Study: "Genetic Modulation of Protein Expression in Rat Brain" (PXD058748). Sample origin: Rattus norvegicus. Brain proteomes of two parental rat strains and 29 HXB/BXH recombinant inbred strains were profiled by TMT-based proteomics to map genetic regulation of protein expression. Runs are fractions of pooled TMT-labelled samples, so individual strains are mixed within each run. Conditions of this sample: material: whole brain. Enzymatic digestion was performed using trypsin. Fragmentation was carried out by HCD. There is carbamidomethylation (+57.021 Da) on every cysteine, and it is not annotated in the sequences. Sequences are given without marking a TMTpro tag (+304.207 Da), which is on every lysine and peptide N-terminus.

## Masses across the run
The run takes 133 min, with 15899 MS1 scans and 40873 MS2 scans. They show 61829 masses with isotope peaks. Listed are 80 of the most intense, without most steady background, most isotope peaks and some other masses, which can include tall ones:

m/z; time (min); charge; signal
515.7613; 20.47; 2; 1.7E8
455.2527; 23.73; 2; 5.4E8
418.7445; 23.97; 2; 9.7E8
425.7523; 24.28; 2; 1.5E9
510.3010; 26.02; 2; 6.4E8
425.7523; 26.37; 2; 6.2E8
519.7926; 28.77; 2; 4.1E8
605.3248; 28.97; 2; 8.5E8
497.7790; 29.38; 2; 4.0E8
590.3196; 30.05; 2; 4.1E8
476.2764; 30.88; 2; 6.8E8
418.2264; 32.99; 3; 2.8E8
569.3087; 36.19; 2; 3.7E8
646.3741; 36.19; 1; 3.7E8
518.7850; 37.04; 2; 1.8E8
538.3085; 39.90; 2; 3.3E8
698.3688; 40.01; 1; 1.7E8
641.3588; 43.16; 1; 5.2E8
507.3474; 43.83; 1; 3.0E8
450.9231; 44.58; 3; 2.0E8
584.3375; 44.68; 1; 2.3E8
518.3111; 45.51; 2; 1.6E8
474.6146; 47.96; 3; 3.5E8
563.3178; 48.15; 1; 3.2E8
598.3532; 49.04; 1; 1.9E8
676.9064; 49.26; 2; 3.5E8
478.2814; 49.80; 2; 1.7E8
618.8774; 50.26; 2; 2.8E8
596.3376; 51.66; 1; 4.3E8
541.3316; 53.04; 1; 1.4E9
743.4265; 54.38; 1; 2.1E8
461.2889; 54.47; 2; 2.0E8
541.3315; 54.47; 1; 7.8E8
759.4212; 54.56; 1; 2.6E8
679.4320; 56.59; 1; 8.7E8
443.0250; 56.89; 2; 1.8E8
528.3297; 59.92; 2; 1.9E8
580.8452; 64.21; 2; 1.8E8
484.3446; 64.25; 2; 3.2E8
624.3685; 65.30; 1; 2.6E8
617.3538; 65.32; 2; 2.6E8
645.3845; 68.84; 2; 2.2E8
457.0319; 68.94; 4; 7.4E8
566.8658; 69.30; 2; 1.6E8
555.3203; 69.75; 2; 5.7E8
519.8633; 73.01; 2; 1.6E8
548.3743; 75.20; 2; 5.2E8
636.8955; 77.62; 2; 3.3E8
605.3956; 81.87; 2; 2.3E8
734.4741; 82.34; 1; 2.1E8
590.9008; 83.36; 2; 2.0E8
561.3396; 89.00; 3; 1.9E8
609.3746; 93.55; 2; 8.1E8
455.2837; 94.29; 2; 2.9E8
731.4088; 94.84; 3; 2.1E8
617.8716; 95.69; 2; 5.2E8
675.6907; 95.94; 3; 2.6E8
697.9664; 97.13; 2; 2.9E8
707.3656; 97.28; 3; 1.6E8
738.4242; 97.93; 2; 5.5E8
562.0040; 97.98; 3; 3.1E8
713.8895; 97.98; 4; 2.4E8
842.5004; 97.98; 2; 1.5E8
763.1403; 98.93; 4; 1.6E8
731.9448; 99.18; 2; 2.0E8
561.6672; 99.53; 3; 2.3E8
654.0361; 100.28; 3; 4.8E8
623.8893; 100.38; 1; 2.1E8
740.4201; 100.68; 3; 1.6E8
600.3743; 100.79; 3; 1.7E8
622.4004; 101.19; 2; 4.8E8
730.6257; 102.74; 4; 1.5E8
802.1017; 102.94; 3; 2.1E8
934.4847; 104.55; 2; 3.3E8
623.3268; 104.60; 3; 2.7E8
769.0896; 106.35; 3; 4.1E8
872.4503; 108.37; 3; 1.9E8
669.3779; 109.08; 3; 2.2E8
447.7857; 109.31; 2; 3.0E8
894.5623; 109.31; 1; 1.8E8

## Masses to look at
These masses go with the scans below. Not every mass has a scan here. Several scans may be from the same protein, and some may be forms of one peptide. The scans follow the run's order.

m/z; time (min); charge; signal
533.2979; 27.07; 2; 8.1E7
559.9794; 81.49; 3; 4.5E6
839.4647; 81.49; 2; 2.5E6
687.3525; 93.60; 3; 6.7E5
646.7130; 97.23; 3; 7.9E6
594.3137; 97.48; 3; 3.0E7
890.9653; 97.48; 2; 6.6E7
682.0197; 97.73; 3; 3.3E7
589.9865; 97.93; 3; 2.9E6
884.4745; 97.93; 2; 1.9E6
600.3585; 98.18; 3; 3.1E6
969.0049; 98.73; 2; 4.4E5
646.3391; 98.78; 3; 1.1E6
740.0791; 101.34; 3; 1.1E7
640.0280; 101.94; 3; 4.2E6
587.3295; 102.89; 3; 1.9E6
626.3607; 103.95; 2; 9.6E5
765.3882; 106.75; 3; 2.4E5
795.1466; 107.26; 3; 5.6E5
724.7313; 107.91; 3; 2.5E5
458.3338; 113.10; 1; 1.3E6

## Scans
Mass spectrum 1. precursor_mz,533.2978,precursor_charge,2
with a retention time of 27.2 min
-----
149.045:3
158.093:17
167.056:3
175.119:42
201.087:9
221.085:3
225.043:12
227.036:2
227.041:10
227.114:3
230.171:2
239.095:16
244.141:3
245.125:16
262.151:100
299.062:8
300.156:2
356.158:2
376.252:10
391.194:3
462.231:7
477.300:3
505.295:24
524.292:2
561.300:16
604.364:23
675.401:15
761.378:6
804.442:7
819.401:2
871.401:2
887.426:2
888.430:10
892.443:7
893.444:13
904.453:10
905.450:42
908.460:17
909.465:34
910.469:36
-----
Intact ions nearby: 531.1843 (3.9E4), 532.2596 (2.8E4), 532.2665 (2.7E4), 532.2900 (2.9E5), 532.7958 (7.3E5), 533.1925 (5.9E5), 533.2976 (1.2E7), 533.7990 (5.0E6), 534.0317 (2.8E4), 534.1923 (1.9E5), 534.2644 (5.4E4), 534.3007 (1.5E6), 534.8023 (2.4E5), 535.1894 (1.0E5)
Assignment: AEVAESR
Reliability: very likely
From: Isoform 2 of Tropomyosin beta chain (Tpm2, P58775-2)
Interpreted peaks: 262.151 -> y2, 175.119 -> y1, 505.295 -> b2, 604.364 -> b3, 158.093 -> y1-NH3, 245.125 -> y2-NH3, 561.300 -> y5, 675.401 -> b4, 376.252 -> b1, 201.087 -> internal AE, 804.442 -> b5, 462.231 -> y4, 477.300 -> a2, 391.194 -> y3, 244.141 -> y2-H2O, 524.292 -> prec-H2O(2+), 300.156 -> internal EVA

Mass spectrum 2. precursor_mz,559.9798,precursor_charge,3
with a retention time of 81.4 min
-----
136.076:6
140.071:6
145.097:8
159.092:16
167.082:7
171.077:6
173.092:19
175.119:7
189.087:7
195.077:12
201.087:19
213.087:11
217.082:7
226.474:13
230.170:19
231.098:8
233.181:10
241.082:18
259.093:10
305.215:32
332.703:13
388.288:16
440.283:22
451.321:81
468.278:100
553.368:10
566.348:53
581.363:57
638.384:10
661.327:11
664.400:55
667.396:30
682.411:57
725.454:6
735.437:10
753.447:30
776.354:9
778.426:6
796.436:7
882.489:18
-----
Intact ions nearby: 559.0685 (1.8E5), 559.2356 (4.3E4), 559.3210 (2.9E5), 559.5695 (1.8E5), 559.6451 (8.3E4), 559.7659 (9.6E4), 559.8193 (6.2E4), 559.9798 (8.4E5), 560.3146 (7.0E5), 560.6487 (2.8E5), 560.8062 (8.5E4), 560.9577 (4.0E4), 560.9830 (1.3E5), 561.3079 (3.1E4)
Assignment: YLTAEETDK
Reliability: near certain
From: Nuclear receptor coactivator 5 (Ncoa5, A0A8I6AHM9)
Interpreted peaks: 468.278 -> b1, 451.321 -> y1, 682.411 -> b3, 581.363 -> b2, 664.400 -> b3-H2O, 566.348 -> y2, 305.215 -> cleaved tag, 753.447 -> b4, 667.396 -> y3, 440.283 -> a1, 201.087 -> internal AE, 173.092 -> internal TA, 882.489 -> b5, 241.082 -> internal EE-H2O, 213.087 -> internal ET-H2O, 553.368 -> a2, 259.093 -> internal EE, 735.437 -> b4-H2O, 231.098 -> internal ET, 145.097 -> internal TA-CO, 796.436 -> y4, 189.087 -> internal TD-CO, 217.082 -> internal TD, 778.426 -> y4-H2O, 725.454 -> a4, 136.076 -> immonium Y

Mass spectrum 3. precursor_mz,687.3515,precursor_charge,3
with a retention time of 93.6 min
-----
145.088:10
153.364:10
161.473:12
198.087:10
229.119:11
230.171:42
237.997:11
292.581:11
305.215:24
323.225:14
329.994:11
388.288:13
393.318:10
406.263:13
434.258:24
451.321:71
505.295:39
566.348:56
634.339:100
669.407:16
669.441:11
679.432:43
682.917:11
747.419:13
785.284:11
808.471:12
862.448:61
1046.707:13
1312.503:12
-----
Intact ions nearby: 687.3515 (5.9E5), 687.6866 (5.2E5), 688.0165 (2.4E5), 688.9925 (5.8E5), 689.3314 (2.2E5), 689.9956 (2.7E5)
Assignment: EAELDM(ox)NEELDK
Reliability: near certain
From: Platelet-activating factor acetylhydrolase IB subunit alpha (Pafah1b1, P63004)
Interpreted peaks: 634.339 -> b3, 451.321 -> y1, 862.448 -> b5, 566.348 -> y2, 679.432 -> y3, 505.295 -> b2, 305.215 -> cleaved tag, 434.258 -> b1, 406.263 -> a1, 747.419 -> b4, 808.471 -> y4, 229.119 -> internal LD

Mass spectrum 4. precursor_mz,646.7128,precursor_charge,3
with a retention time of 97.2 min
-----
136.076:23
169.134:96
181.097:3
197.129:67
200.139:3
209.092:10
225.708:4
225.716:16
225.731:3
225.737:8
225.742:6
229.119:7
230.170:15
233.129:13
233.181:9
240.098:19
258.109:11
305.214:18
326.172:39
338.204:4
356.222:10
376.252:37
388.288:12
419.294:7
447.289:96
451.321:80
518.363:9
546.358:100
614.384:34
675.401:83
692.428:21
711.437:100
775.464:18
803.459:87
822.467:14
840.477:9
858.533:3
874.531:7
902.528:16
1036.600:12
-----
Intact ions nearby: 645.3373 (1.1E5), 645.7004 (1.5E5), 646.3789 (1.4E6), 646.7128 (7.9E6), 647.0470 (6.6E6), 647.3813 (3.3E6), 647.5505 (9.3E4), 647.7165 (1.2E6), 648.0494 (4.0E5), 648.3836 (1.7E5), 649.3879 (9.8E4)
Assignment: AAVEQVPVEPYK
Reliability: near certain
From: 2-oxoisovalerate dehydrogenase subunit beta, mitochondrial (Bckdhb, P35738)
Interpreted peaks: 711.437 -> y3, 546.358 -> b3, 447.289 -> b2, 169.134 -> internal VP-CO, 803.459 -> b5, 675.401 -> b4, 451.321 -> y1, 197.129 -> internal VP, 326.172 -> internal PVE, 376.252 -> b1, 614.384 -> y2, 136.076 -> immonium Y, 240.098 -> internal EQ-H2O, 775.464 -> a5, 305.214 -> cleaved tag, 902.528 -> b6, 822.467 -> y4-H2O, 1036.600 -> y6, 258.109 -> internal EQ, 356.222 -> y3(2+), 518.363 -> a3, 840.477 -> y4, 419.294 -> a2, 229.119 -> internal VE, 874.531 -> a6

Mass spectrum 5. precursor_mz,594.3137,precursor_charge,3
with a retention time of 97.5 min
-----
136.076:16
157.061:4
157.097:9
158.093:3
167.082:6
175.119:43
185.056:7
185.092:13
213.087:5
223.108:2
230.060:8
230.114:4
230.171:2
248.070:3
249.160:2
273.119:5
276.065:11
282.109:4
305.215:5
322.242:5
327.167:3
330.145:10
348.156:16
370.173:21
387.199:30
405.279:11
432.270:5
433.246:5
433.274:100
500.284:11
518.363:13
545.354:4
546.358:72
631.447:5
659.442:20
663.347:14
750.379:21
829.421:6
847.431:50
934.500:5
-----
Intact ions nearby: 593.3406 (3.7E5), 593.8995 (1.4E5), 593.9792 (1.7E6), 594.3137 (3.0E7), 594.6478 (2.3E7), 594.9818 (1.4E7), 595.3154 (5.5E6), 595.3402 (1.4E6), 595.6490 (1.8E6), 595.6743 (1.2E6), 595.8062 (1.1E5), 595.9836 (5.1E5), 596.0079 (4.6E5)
Assignment: QLICDPSYIPDR
Reliability: near certain
From: Rab GDP dissociation inhibitor alpha (Gdi1, P50398)
Interpreted peaks: 433.274 -> b1, 546.358 -> b2, 847.431 -> y7, 175.119 -> y1, 387.199 -> y3, 370.173 -> y3-NH3, 750.379 -> y6, 659.442 -> b3, 136.076 -> immonium Y, 348.156 -> internal PSY, 663.347 -> y5, 518.363 -> a2, 185.092 -> internal PS, 500.284 -> y4, 405.279 -> a1, 276.065 -> internal CD, 330.145 -> internal PSY-H2O, 157.097 -> internal PS-CO, 167.082 -> internal PS-H2O, 829.421 -> y7-H2O, 934.500 -> b5, 273.119 -> y2-NH3, 305.215 -> cleaved tag, 631.447 -> a3, 213.087 -> internal DP, 158.093 -> y1-NH3, 248.070 -> internal CD-CO

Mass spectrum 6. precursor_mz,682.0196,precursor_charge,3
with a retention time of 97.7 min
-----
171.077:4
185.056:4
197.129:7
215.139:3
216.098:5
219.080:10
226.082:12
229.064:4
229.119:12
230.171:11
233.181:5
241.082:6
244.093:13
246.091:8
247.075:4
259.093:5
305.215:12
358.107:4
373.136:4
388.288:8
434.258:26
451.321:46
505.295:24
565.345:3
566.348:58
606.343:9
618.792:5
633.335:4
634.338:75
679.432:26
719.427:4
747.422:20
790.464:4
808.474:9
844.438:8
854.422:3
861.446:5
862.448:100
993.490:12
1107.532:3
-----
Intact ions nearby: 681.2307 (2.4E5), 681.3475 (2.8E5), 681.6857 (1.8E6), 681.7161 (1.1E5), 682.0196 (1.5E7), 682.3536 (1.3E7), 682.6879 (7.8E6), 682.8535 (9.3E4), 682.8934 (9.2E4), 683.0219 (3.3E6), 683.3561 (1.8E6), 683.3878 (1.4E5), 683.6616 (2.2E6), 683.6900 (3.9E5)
Compared with scan 3, the neutral mass is about 16.00 Da lighter. The peaks in common include scan 3's b2, b3, b4, b5, y1, y2, y3 and y4.
Assignment: EAELDMNEELDK
Reliability: near certain
From: Platelet-activating factor acetylhydrolase IB subunit alpha (Pafah1b1, P63004)
Interpreted peaks: 862.448 -> b5, 634.338 -> b3, 566.348 -> y2, 451.321 -> y1, 434.258 -> b1, 679.432 -> y3, 505.295 -> b2, 747.422 -> b4, 244.093 -> internal NE, 305.215 -> cleaved tag, 226.082 -> internal NE-H2O, 229.119 -> internal LD, 993.490 -> b6, 219.080 -> internal DM-CO, 808.474 -> y4, 606.343 -> a3, 246.091 -> internal MN, 844.438 -> b5-H2O, 241.082 -> internal EE-H2O, 216.098 -> internal NE-CO, 259.093 -> internal EE, 790.464 -> y4-H2O, 373.136 -> internal NEE, 247.075 -> internal DM, 719.427 -> a4, 1107.532 -> b7

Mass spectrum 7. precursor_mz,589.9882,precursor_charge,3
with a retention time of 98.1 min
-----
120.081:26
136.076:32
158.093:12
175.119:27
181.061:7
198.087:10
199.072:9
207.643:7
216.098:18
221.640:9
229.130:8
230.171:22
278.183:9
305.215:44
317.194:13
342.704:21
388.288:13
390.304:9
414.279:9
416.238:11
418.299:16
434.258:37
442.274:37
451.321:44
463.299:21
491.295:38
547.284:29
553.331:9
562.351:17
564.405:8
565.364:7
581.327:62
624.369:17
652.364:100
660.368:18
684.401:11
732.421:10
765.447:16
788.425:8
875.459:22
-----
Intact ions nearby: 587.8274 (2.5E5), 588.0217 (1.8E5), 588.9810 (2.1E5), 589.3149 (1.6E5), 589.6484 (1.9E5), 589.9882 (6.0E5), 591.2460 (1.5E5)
Assignment: EFAIQSQITEAAR
Reliability: very likely
From: FERM domain containing 4A (Frmd4a, A0A8I6AR03)
Interpreted peaks: 652.364 -> b3, 581.327 -> b2, 305.215 -> cleaved tag, 434.258 -> b1, 547.284 -> y5, 175.119 -> y1, 120.081 -> immonium F, 875.459 -> y8, 660.368 -> y6, 216.098 -> internal QS, 624.369 -> a3, 765.447 -> b4, 317.194 -> y3, 158.093 -> y1-NH3, 198.087 -> internal QS-H2O, 553.331 -> a2, 788.425 -> y7, 229.130 -> y2-NH3

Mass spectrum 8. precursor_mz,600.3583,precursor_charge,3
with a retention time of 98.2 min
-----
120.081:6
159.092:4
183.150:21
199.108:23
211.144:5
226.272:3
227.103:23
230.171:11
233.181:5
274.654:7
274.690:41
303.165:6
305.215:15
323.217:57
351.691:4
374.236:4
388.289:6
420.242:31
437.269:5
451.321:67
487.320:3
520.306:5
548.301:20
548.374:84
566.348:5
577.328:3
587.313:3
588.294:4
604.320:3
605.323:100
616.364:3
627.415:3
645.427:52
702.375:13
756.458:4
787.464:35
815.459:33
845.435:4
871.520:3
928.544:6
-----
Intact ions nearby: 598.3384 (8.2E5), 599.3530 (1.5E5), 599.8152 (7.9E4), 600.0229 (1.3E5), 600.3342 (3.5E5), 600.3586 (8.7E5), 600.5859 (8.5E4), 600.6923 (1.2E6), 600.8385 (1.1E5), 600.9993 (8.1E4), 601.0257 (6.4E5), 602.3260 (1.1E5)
Assignment: DQGPILPEPPK
Reliability: near certain
From: Microtubule-associated protein 6 (Map6, Q63560)
Interpreted peaks: 605.323 -> b3, 548.374 -> y2, 451.321 -> y1, 323.217 -> y3(2+), 645.427 -> y3, 274.690 -> y2(2+), 787.464 -> a5, 815.459 -> b5, 420.242 -> b1, 199.108 -> internal PE-CO, 227.103 -> internal PE, 183.150 -> internal PI-CO, 548.301 -> b2, 305.215 -> cleaved tag, 702.375 -> b4, 928.544 -> b6, 211.144 -> internal PI, 520.306 -> a2, 756.458 -> y4-H2O, 588.294 -> b3-NH3, 577.328 -> a3, 627.415 -> y3-H2O, 587.313 -> b3-H2O, 871.520 -> y5

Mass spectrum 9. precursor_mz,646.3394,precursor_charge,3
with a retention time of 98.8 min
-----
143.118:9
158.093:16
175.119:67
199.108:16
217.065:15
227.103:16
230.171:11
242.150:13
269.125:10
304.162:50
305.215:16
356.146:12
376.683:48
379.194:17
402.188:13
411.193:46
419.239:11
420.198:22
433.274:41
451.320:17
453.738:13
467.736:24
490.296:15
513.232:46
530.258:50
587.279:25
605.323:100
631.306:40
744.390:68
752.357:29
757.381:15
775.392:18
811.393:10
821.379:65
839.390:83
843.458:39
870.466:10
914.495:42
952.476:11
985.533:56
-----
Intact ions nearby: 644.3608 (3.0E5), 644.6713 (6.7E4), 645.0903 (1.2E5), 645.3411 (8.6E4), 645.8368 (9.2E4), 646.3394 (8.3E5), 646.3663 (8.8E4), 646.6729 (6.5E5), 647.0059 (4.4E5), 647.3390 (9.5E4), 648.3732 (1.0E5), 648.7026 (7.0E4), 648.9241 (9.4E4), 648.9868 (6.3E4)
Assignment: QGDM(ox)SLAAVLTPEER
Reliability: near certain
From: RCG25289 (Epm2aip1, A6I3J2)
Interpreted peaks: 605.323 -> b3, 839.390 -> b5, 744.390 -> y6, 175.119 -> y1, 821.379 -> b5-H2O, 985.533 -> y9, 530.258 -> y4, 304.162 -> y2, 513.232 -> y4-NH3, 914.495 -> y8, 433.274 -> b1, 631.306 -> y5, 843.458 -> y7, 752.357 -> b4, 775.392 -> b5-CH4SO, 199.108 -> internal TP, 158.093 -> y1-NH3, 227.103 -> internal PE, 305.215 -> cleaved tag, 490.296 -> b2, 242.150 -> internal AAV, 356.146 -> internal PEE, 952.476 -> b6, 811.393 -> a5

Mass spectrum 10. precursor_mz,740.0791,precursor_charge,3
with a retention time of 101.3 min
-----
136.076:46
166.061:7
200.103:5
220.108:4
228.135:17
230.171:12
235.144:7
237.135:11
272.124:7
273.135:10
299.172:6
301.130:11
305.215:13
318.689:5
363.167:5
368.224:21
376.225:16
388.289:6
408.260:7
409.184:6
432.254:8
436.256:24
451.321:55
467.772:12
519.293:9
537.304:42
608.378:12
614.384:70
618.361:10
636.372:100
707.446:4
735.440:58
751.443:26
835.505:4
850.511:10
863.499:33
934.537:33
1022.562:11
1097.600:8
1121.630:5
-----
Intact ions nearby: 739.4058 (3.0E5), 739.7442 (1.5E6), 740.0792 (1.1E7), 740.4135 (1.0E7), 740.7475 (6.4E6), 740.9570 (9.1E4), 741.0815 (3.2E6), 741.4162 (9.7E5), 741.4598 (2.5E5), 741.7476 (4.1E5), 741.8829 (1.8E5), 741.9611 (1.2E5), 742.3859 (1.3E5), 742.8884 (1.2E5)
Assignment: MTVVQAYVGDVHYK
Reliability: near certain
From: Plasma membrane calcium-transporting ATPase 2 (Atp2b2, P11506)
Interpreted peaks: 636.372 -> b3, 614.384 -> y2, 735.440 -> b4, 451.321 -> y1, 136.076 -> immonium Y, 537.304 -> b2, 863.499 -> b5, 934.537 -> b6, 751.443 -> y3, 436.256 -> b1, 228.135 -> internal VQ, 376.225 -> y3(2+), 305.215 -> cleaved tag, 608.378 -> a3, 237.135 -> internal VH, 301.130 -> internal HY, 1022.562 -> y6, 618.361 -> b3-H2O, 273.135 -> internal HY-CO, 850.511 -> y4, 519.293 -> b2-H2O, 1097.600 -> b7, 272.124 -> internal VGD, 408.260 -> a1, 299.172 -> internal VQA, 409.184 -> internal GDVH, 200.103 -> internal QA, 1121.630 -> y7, 363.167 -> internal QAY, 707.446 -> a4, 835.505 -> a5

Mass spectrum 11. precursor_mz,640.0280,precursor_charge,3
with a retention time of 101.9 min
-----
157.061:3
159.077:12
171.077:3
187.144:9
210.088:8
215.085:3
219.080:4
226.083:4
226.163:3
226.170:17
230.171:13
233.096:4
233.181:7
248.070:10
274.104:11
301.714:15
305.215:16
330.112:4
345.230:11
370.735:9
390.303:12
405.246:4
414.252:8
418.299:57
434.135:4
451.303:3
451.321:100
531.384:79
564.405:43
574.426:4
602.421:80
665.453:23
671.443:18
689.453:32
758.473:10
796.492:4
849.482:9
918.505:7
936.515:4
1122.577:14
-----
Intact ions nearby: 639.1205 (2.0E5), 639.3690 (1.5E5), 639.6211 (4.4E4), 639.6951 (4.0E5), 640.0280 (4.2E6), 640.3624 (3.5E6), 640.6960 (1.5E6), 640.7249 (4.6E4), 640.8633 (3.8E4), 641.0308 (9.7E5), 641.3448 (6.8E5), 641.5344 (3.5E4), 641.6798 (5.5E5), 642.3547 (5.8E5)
Assignment: LLASCSADMTIK
Reliability: near certain
From: Platelet-activating factor acetylhydrolase IB subunit alpha (Pafah1b1, P63004)
Interpreted peaks: 451.321 -> y1, 602.421 -> b3, 531.384 -> b2, 418.299 -> b1, 564.405 -> y2, 689.453 -> b4, 665.453 -> y3, 671.443 -> b4-H2O, 305.215 -> cleaved tag, 1122.577 -> b8, 390.303 -> a1, 159.077 -> internal AS, 274.104 -> internal SAD, 248.070 -> internal SC, 849.482 -> b5, 918.505 -> b6-H2O, 434.135 -> internal CSAD, 936.515 -> b6, 574.426 -> a3, 233.096 -> internal MT, 796.492 -> y4, 226.163 -> y1(2+), 215.085 -> internal MT-H2O

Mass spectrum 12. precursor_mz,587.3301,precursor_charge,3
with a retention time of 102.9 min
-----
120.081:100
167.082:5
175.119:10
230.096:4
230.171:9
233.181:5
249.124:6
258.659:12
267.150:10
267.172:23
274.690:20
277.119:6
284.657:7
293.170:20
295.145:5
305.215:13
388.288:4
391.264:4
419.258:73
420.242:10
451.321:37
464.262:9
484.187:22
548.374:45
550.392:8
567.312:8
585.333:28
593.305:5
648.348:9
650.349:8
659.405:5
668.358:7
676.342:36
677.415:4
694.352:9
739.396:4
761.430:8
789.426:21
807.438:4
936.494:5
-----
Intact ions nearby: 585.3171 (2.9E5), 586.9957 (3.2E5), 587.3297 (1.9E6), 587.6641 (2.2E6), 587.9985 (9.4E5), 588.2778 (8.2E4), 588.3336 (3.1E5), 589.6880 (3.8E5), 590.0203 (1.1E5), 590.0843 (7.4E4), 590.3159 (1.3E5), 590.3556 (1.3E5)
Assignment: NPCIFFEPK
Reliability: near certain
From: 2-oxoisovalerate dehydrogenase subunit beta, mitochondrial (Bckdhb, P35738)
Interpreted peaks: 120.081 -> immonium F, 419.258 -> b1, 548.374 -> y2, 451.321 -> y1, 676.342 -> b3, 789.426 -> b4, 274.690 -> y2(2+), 305.215 -> cleaved tag, 267.150 -> internal FF-CO, 648.348 -> a3, 761.430 -> a4, 249.124 -> internal FE-CO, 277.119 -> internal FE, 659.405 -> y3-H2O, 936.494 -> b5, 295.145 -> internal FF, 677.415 -> y3, 391.264 -> a1
Likely co-fragmented peptide: DFTATDLTEFAAR (3+, m/z 587.97): 175.119 -> y1, 464.262 -> y4, 567.312 -> b2, 593.305 -> y5, 668.358 -> b3, 694.352 -> y6, 739.396 -> b4, 807.438 -> y7

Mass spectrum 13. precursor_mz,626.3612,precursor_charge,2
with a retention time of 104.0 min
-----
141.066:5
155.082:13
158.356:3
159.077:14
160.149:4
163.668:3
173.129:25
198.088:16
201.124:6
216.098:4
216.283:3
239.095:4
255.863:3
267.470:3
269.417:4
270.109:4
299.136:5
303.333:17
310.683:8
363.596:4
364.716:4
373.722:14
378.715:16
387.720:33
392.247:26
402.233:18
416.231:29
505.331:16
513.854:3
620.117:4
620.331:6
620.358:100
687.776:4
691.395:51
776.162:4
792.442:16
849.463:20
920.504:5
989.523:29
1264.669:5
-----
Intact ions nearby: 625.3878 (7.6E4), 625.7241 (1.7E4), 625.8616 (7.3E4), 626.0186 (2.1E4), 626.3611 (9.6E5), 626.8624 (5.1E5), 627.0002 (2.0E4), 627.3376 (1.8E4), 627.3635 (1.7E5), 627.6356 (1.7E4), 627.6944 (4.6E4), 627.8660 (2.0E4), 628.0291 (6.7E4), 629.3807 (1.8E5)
Assignment: SLDATGASIL
Reliability: near certain
From: Glutathione hydrolase 7 (Ggt7, Q99MZ4)
Interpreted peaks: 620.358 -> b3, 691.395 -> b4, 989.523 -> b8-H2O, 392.247 -> b1, 173.129 -> internal SI-CO, 849.463 -> b6, 505.331 -> b2, 792.442 -> b5, 198.088 -> internal GAS-H2O, 159.077 -> internal TG, 201.124 -> internal SI, 141.066 -> internal TG-H2O, 920.504 -> b7, 216.098 -> internal GAS

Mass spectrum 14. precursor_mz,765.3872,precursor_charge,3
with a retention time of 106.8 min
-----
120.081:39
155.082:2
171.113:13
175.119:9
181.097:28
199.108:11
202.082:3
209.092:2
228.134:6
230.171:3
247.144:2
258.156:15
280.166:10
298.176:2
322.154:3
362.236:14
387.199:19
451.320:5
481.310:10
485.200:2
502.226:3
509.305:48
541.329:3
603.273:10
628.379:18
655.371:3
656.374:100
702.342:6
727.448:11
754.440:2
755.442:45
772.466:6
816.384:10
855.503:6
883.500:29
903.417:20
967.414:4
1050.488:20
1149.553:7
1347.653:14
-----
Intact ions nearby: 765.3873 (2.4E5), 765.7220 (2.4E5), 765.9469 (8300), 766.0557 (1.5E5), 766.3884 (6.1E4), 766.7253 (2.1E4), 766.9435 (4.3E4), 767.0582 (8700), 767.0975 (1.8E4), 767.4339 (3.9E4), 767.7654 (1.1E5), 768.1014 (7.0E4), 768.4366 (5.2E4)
Assignment: GFFVQPTVFSNVTDEM(ox)R
Reliability: near certain
From: Aldehyde dehydrogenase 1A1 (Aldh1a1, P51647) (or a close relative)
Interpreted peaks: 656.374 -> b3, 509.305 -> b2, 755.442 -> b4, 120.081 -> immonium F, 883.500 -> b5, 181.097 -> internal PT-H2O, 903.417 -> y8-CH4SO, 1050.488 -> y9-CH4SO, 387.199 -> y3-CH4SO, 628.379 -> a3, 258.156 -> y2-CH4SO, 362.236 -> b1, 1347.653 -> y12-CH4SO, 171.113 -> internal PT-CO, 727.448 -> a4, 199.108 -> internal PT, 280.166 -> internal PTV-H2O, 816.384 -> y7-CH4SO, 481.310 -> a2, 603.273 -> y5-CH4SO, 175.119 -> y1, 1149.553 -> y10-CH4SO, 855.503 -> a5, 228.134 -> internal VQ, 702.342 -> y6-CH4SO, 967.414 -> y8, 502.226 -> y4-CH4SO, 322.154 -> y2, 202.082 -> internal SN, 247.144 -> internal FV, 298.176 -> internal PTV

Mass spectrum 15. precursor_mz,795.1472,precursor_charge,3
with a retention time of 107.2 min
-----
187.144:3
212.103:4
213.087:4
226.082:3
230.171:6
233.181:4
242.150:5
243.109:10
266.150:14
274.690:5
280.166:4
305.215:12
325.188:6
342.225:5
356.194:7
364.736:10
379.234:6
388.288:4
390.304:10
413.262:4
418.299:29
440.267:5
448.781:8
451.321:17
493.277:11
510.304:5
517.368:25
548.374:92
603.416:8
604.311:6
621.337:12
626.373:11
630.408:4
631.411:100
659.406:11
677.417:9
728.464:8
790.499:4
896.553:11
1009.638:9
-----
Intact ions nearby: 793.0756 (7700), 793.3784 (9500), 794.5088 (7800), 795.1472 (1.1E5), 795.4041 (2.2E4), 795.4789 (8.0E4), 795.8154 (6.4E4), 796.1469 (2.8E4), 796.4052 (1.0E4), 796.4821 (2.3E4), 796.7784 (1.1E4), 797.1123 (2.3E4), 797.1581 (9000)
Assignment: LVNPPALNQLQTLEPK
Reliability: near certain
From: Acyl-coenzyme A thioesterase 8 (Acot8, Q8VHK0)
Interpreted peaks: 631.411 -> b3, 548.374 -> y2, 418.299 -> b1, 517.368 -> b2, 451.321 -> y1, 266.150 -> internal PPA, 305.215 -> cleaved tag, 621.337 -> internal PPALNQ, 659.406 -> y3-H2O, 493.277 -> internal PPALN, 896.553 -> b6, 243.109 -> internal NQ, 390.304 -> a1, 1009.638 -> b7, 677.417 -> y3, 603.416 -> a3, 728.464 -> b4, 356.194 -> internal LNQ, 379.234 -> internal PPAL, 510.304 -> y6(2+), 242.150 -> internal QL, 274.690 -> y2(2+), 212.103 -> internal NP, 790.499 -> y4

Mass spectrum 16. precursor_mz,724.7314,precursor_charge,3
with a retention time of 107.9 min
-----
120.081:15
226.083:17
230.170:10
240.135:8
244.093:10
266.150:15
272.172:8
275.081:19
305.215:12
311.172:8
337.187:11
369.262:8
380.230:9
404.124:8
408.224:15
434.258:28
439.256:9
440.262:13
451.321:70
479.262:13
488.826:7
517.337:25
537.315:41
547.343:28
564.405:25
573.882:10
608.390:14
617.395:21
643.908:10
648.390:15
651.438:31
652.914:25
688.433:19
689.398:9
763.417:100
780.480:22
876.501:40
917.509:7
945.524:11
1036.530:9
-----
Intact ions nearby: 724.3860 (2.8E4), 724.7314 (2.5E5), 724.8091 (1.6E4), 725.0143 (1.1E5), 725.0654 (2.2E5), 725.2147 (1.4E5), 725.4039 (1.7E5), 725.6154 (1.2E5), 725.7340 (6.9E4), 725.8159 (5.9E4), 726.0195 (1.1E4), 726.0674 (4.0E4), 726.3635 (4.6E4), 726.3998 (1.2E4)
Assignment: EITDLCNELESLK
Reliability: near certain
From: Kinectin 1 (Ktn1, A0A8I6A4W2)
Interpreted peaks: 763.417 -> b4, 451.321 -> y1, 876.501 -> b5, 651.438 -> y3, 434.258 -> b1, 547.343 -> b2, 564.405 -> y2, 780.480 -> y4, 275.081 -> internal CN, 226.083 -> internal NE-H2O, 648.390 -> b3, 305.215 -> cleaved tag, 244.093 -> internal NE, 1036.530 -> b6, 404.124 -> internal CNE

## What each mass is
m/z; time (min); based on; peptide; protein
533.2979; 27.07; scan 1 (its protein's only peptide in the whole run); AEVAESR; Tpm2 (rests on one peptide)
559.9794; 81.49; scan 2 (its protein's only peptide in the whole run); YLTAEETDK; Ncoa5 (rests on one peptide)
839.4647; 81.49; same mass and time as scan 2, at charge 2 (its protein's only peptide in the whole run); YLTAEETDK; Ncoa5 (rests on one peptide)
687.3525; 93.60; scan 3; EAELDM(ox)NEELDK; Pafah1b1
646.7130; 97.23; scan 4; AAVEQVPVEPYK; Bckdhb
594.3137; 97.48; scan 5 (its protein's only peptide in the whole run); QLICDPSYIPDR; Gdi1 (rests on one peptide)
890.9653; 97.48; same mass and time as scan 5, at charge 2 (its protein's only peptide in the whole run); QLICDPSYIPDR; Gdi1 (rests on one peptide)
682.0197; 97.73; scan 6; EAELDMNEELDK; Pafah1b1
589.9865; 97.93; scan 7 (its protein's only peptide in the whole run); EFAIQSQITEAAR; Frmd4a (rests on one peptide)
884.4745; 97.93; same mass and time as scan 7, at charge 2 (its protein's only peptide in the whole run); EFAIQSQITEAAR; Frmd4a (rests on one peptide)
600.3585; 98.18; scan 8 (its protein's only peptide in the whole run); DQGPILPEPPK; Map6 (rests on one peptide)
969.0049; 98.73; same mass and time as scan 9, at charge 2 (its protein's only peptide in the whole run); QGDM(ox)SLAAVLTPEER; Epm2aip1 (rests on one peptide)
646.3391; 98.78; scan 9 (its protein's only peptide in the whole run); QGDM(ox)SLAAVLTPEER; Epm2aip1 (rests on one peptide)
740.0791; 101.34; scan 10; MTVVQAYVGDVHYK; Atp2b2
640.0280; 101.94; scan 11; LLASCSADMTIK; Pafah1b1
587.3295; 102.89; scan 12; NPCIFFEPK; Bckdhb
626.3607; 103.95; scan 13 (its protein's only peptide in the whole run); SLDATGASIL; Ggt7 (rests on one peptide)
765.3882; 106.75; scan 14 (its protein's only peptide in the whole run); GFFVQPTVFSNVTDEM(ox)R; Aldh1a1 (or a close relative) (rests on one peptide)
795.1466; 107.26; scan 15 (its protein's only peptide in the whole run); LVNPPALNQLQTLEPK; Acot8 (rests on one peptide)
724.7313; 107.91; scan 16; EITDLCNELESLK; Ktn1
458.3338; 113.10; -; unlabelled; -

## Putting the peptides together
- Scans 3, 6 and 11: 2 peptides of Platelet-activating factor acetylhydrolase IB subunit alpha (Pafah1b1, P63004). These scans cover residues 34-45 and 164-175 of its 410 residues.
- Scans 4 and 12: 2 peptides of 2-oxoisovalerate dehydrogenase subunit beta, mitochondrial (Bckdhb, P35738). These scans cover residues 231-239 and 244-255 of its 390 residues.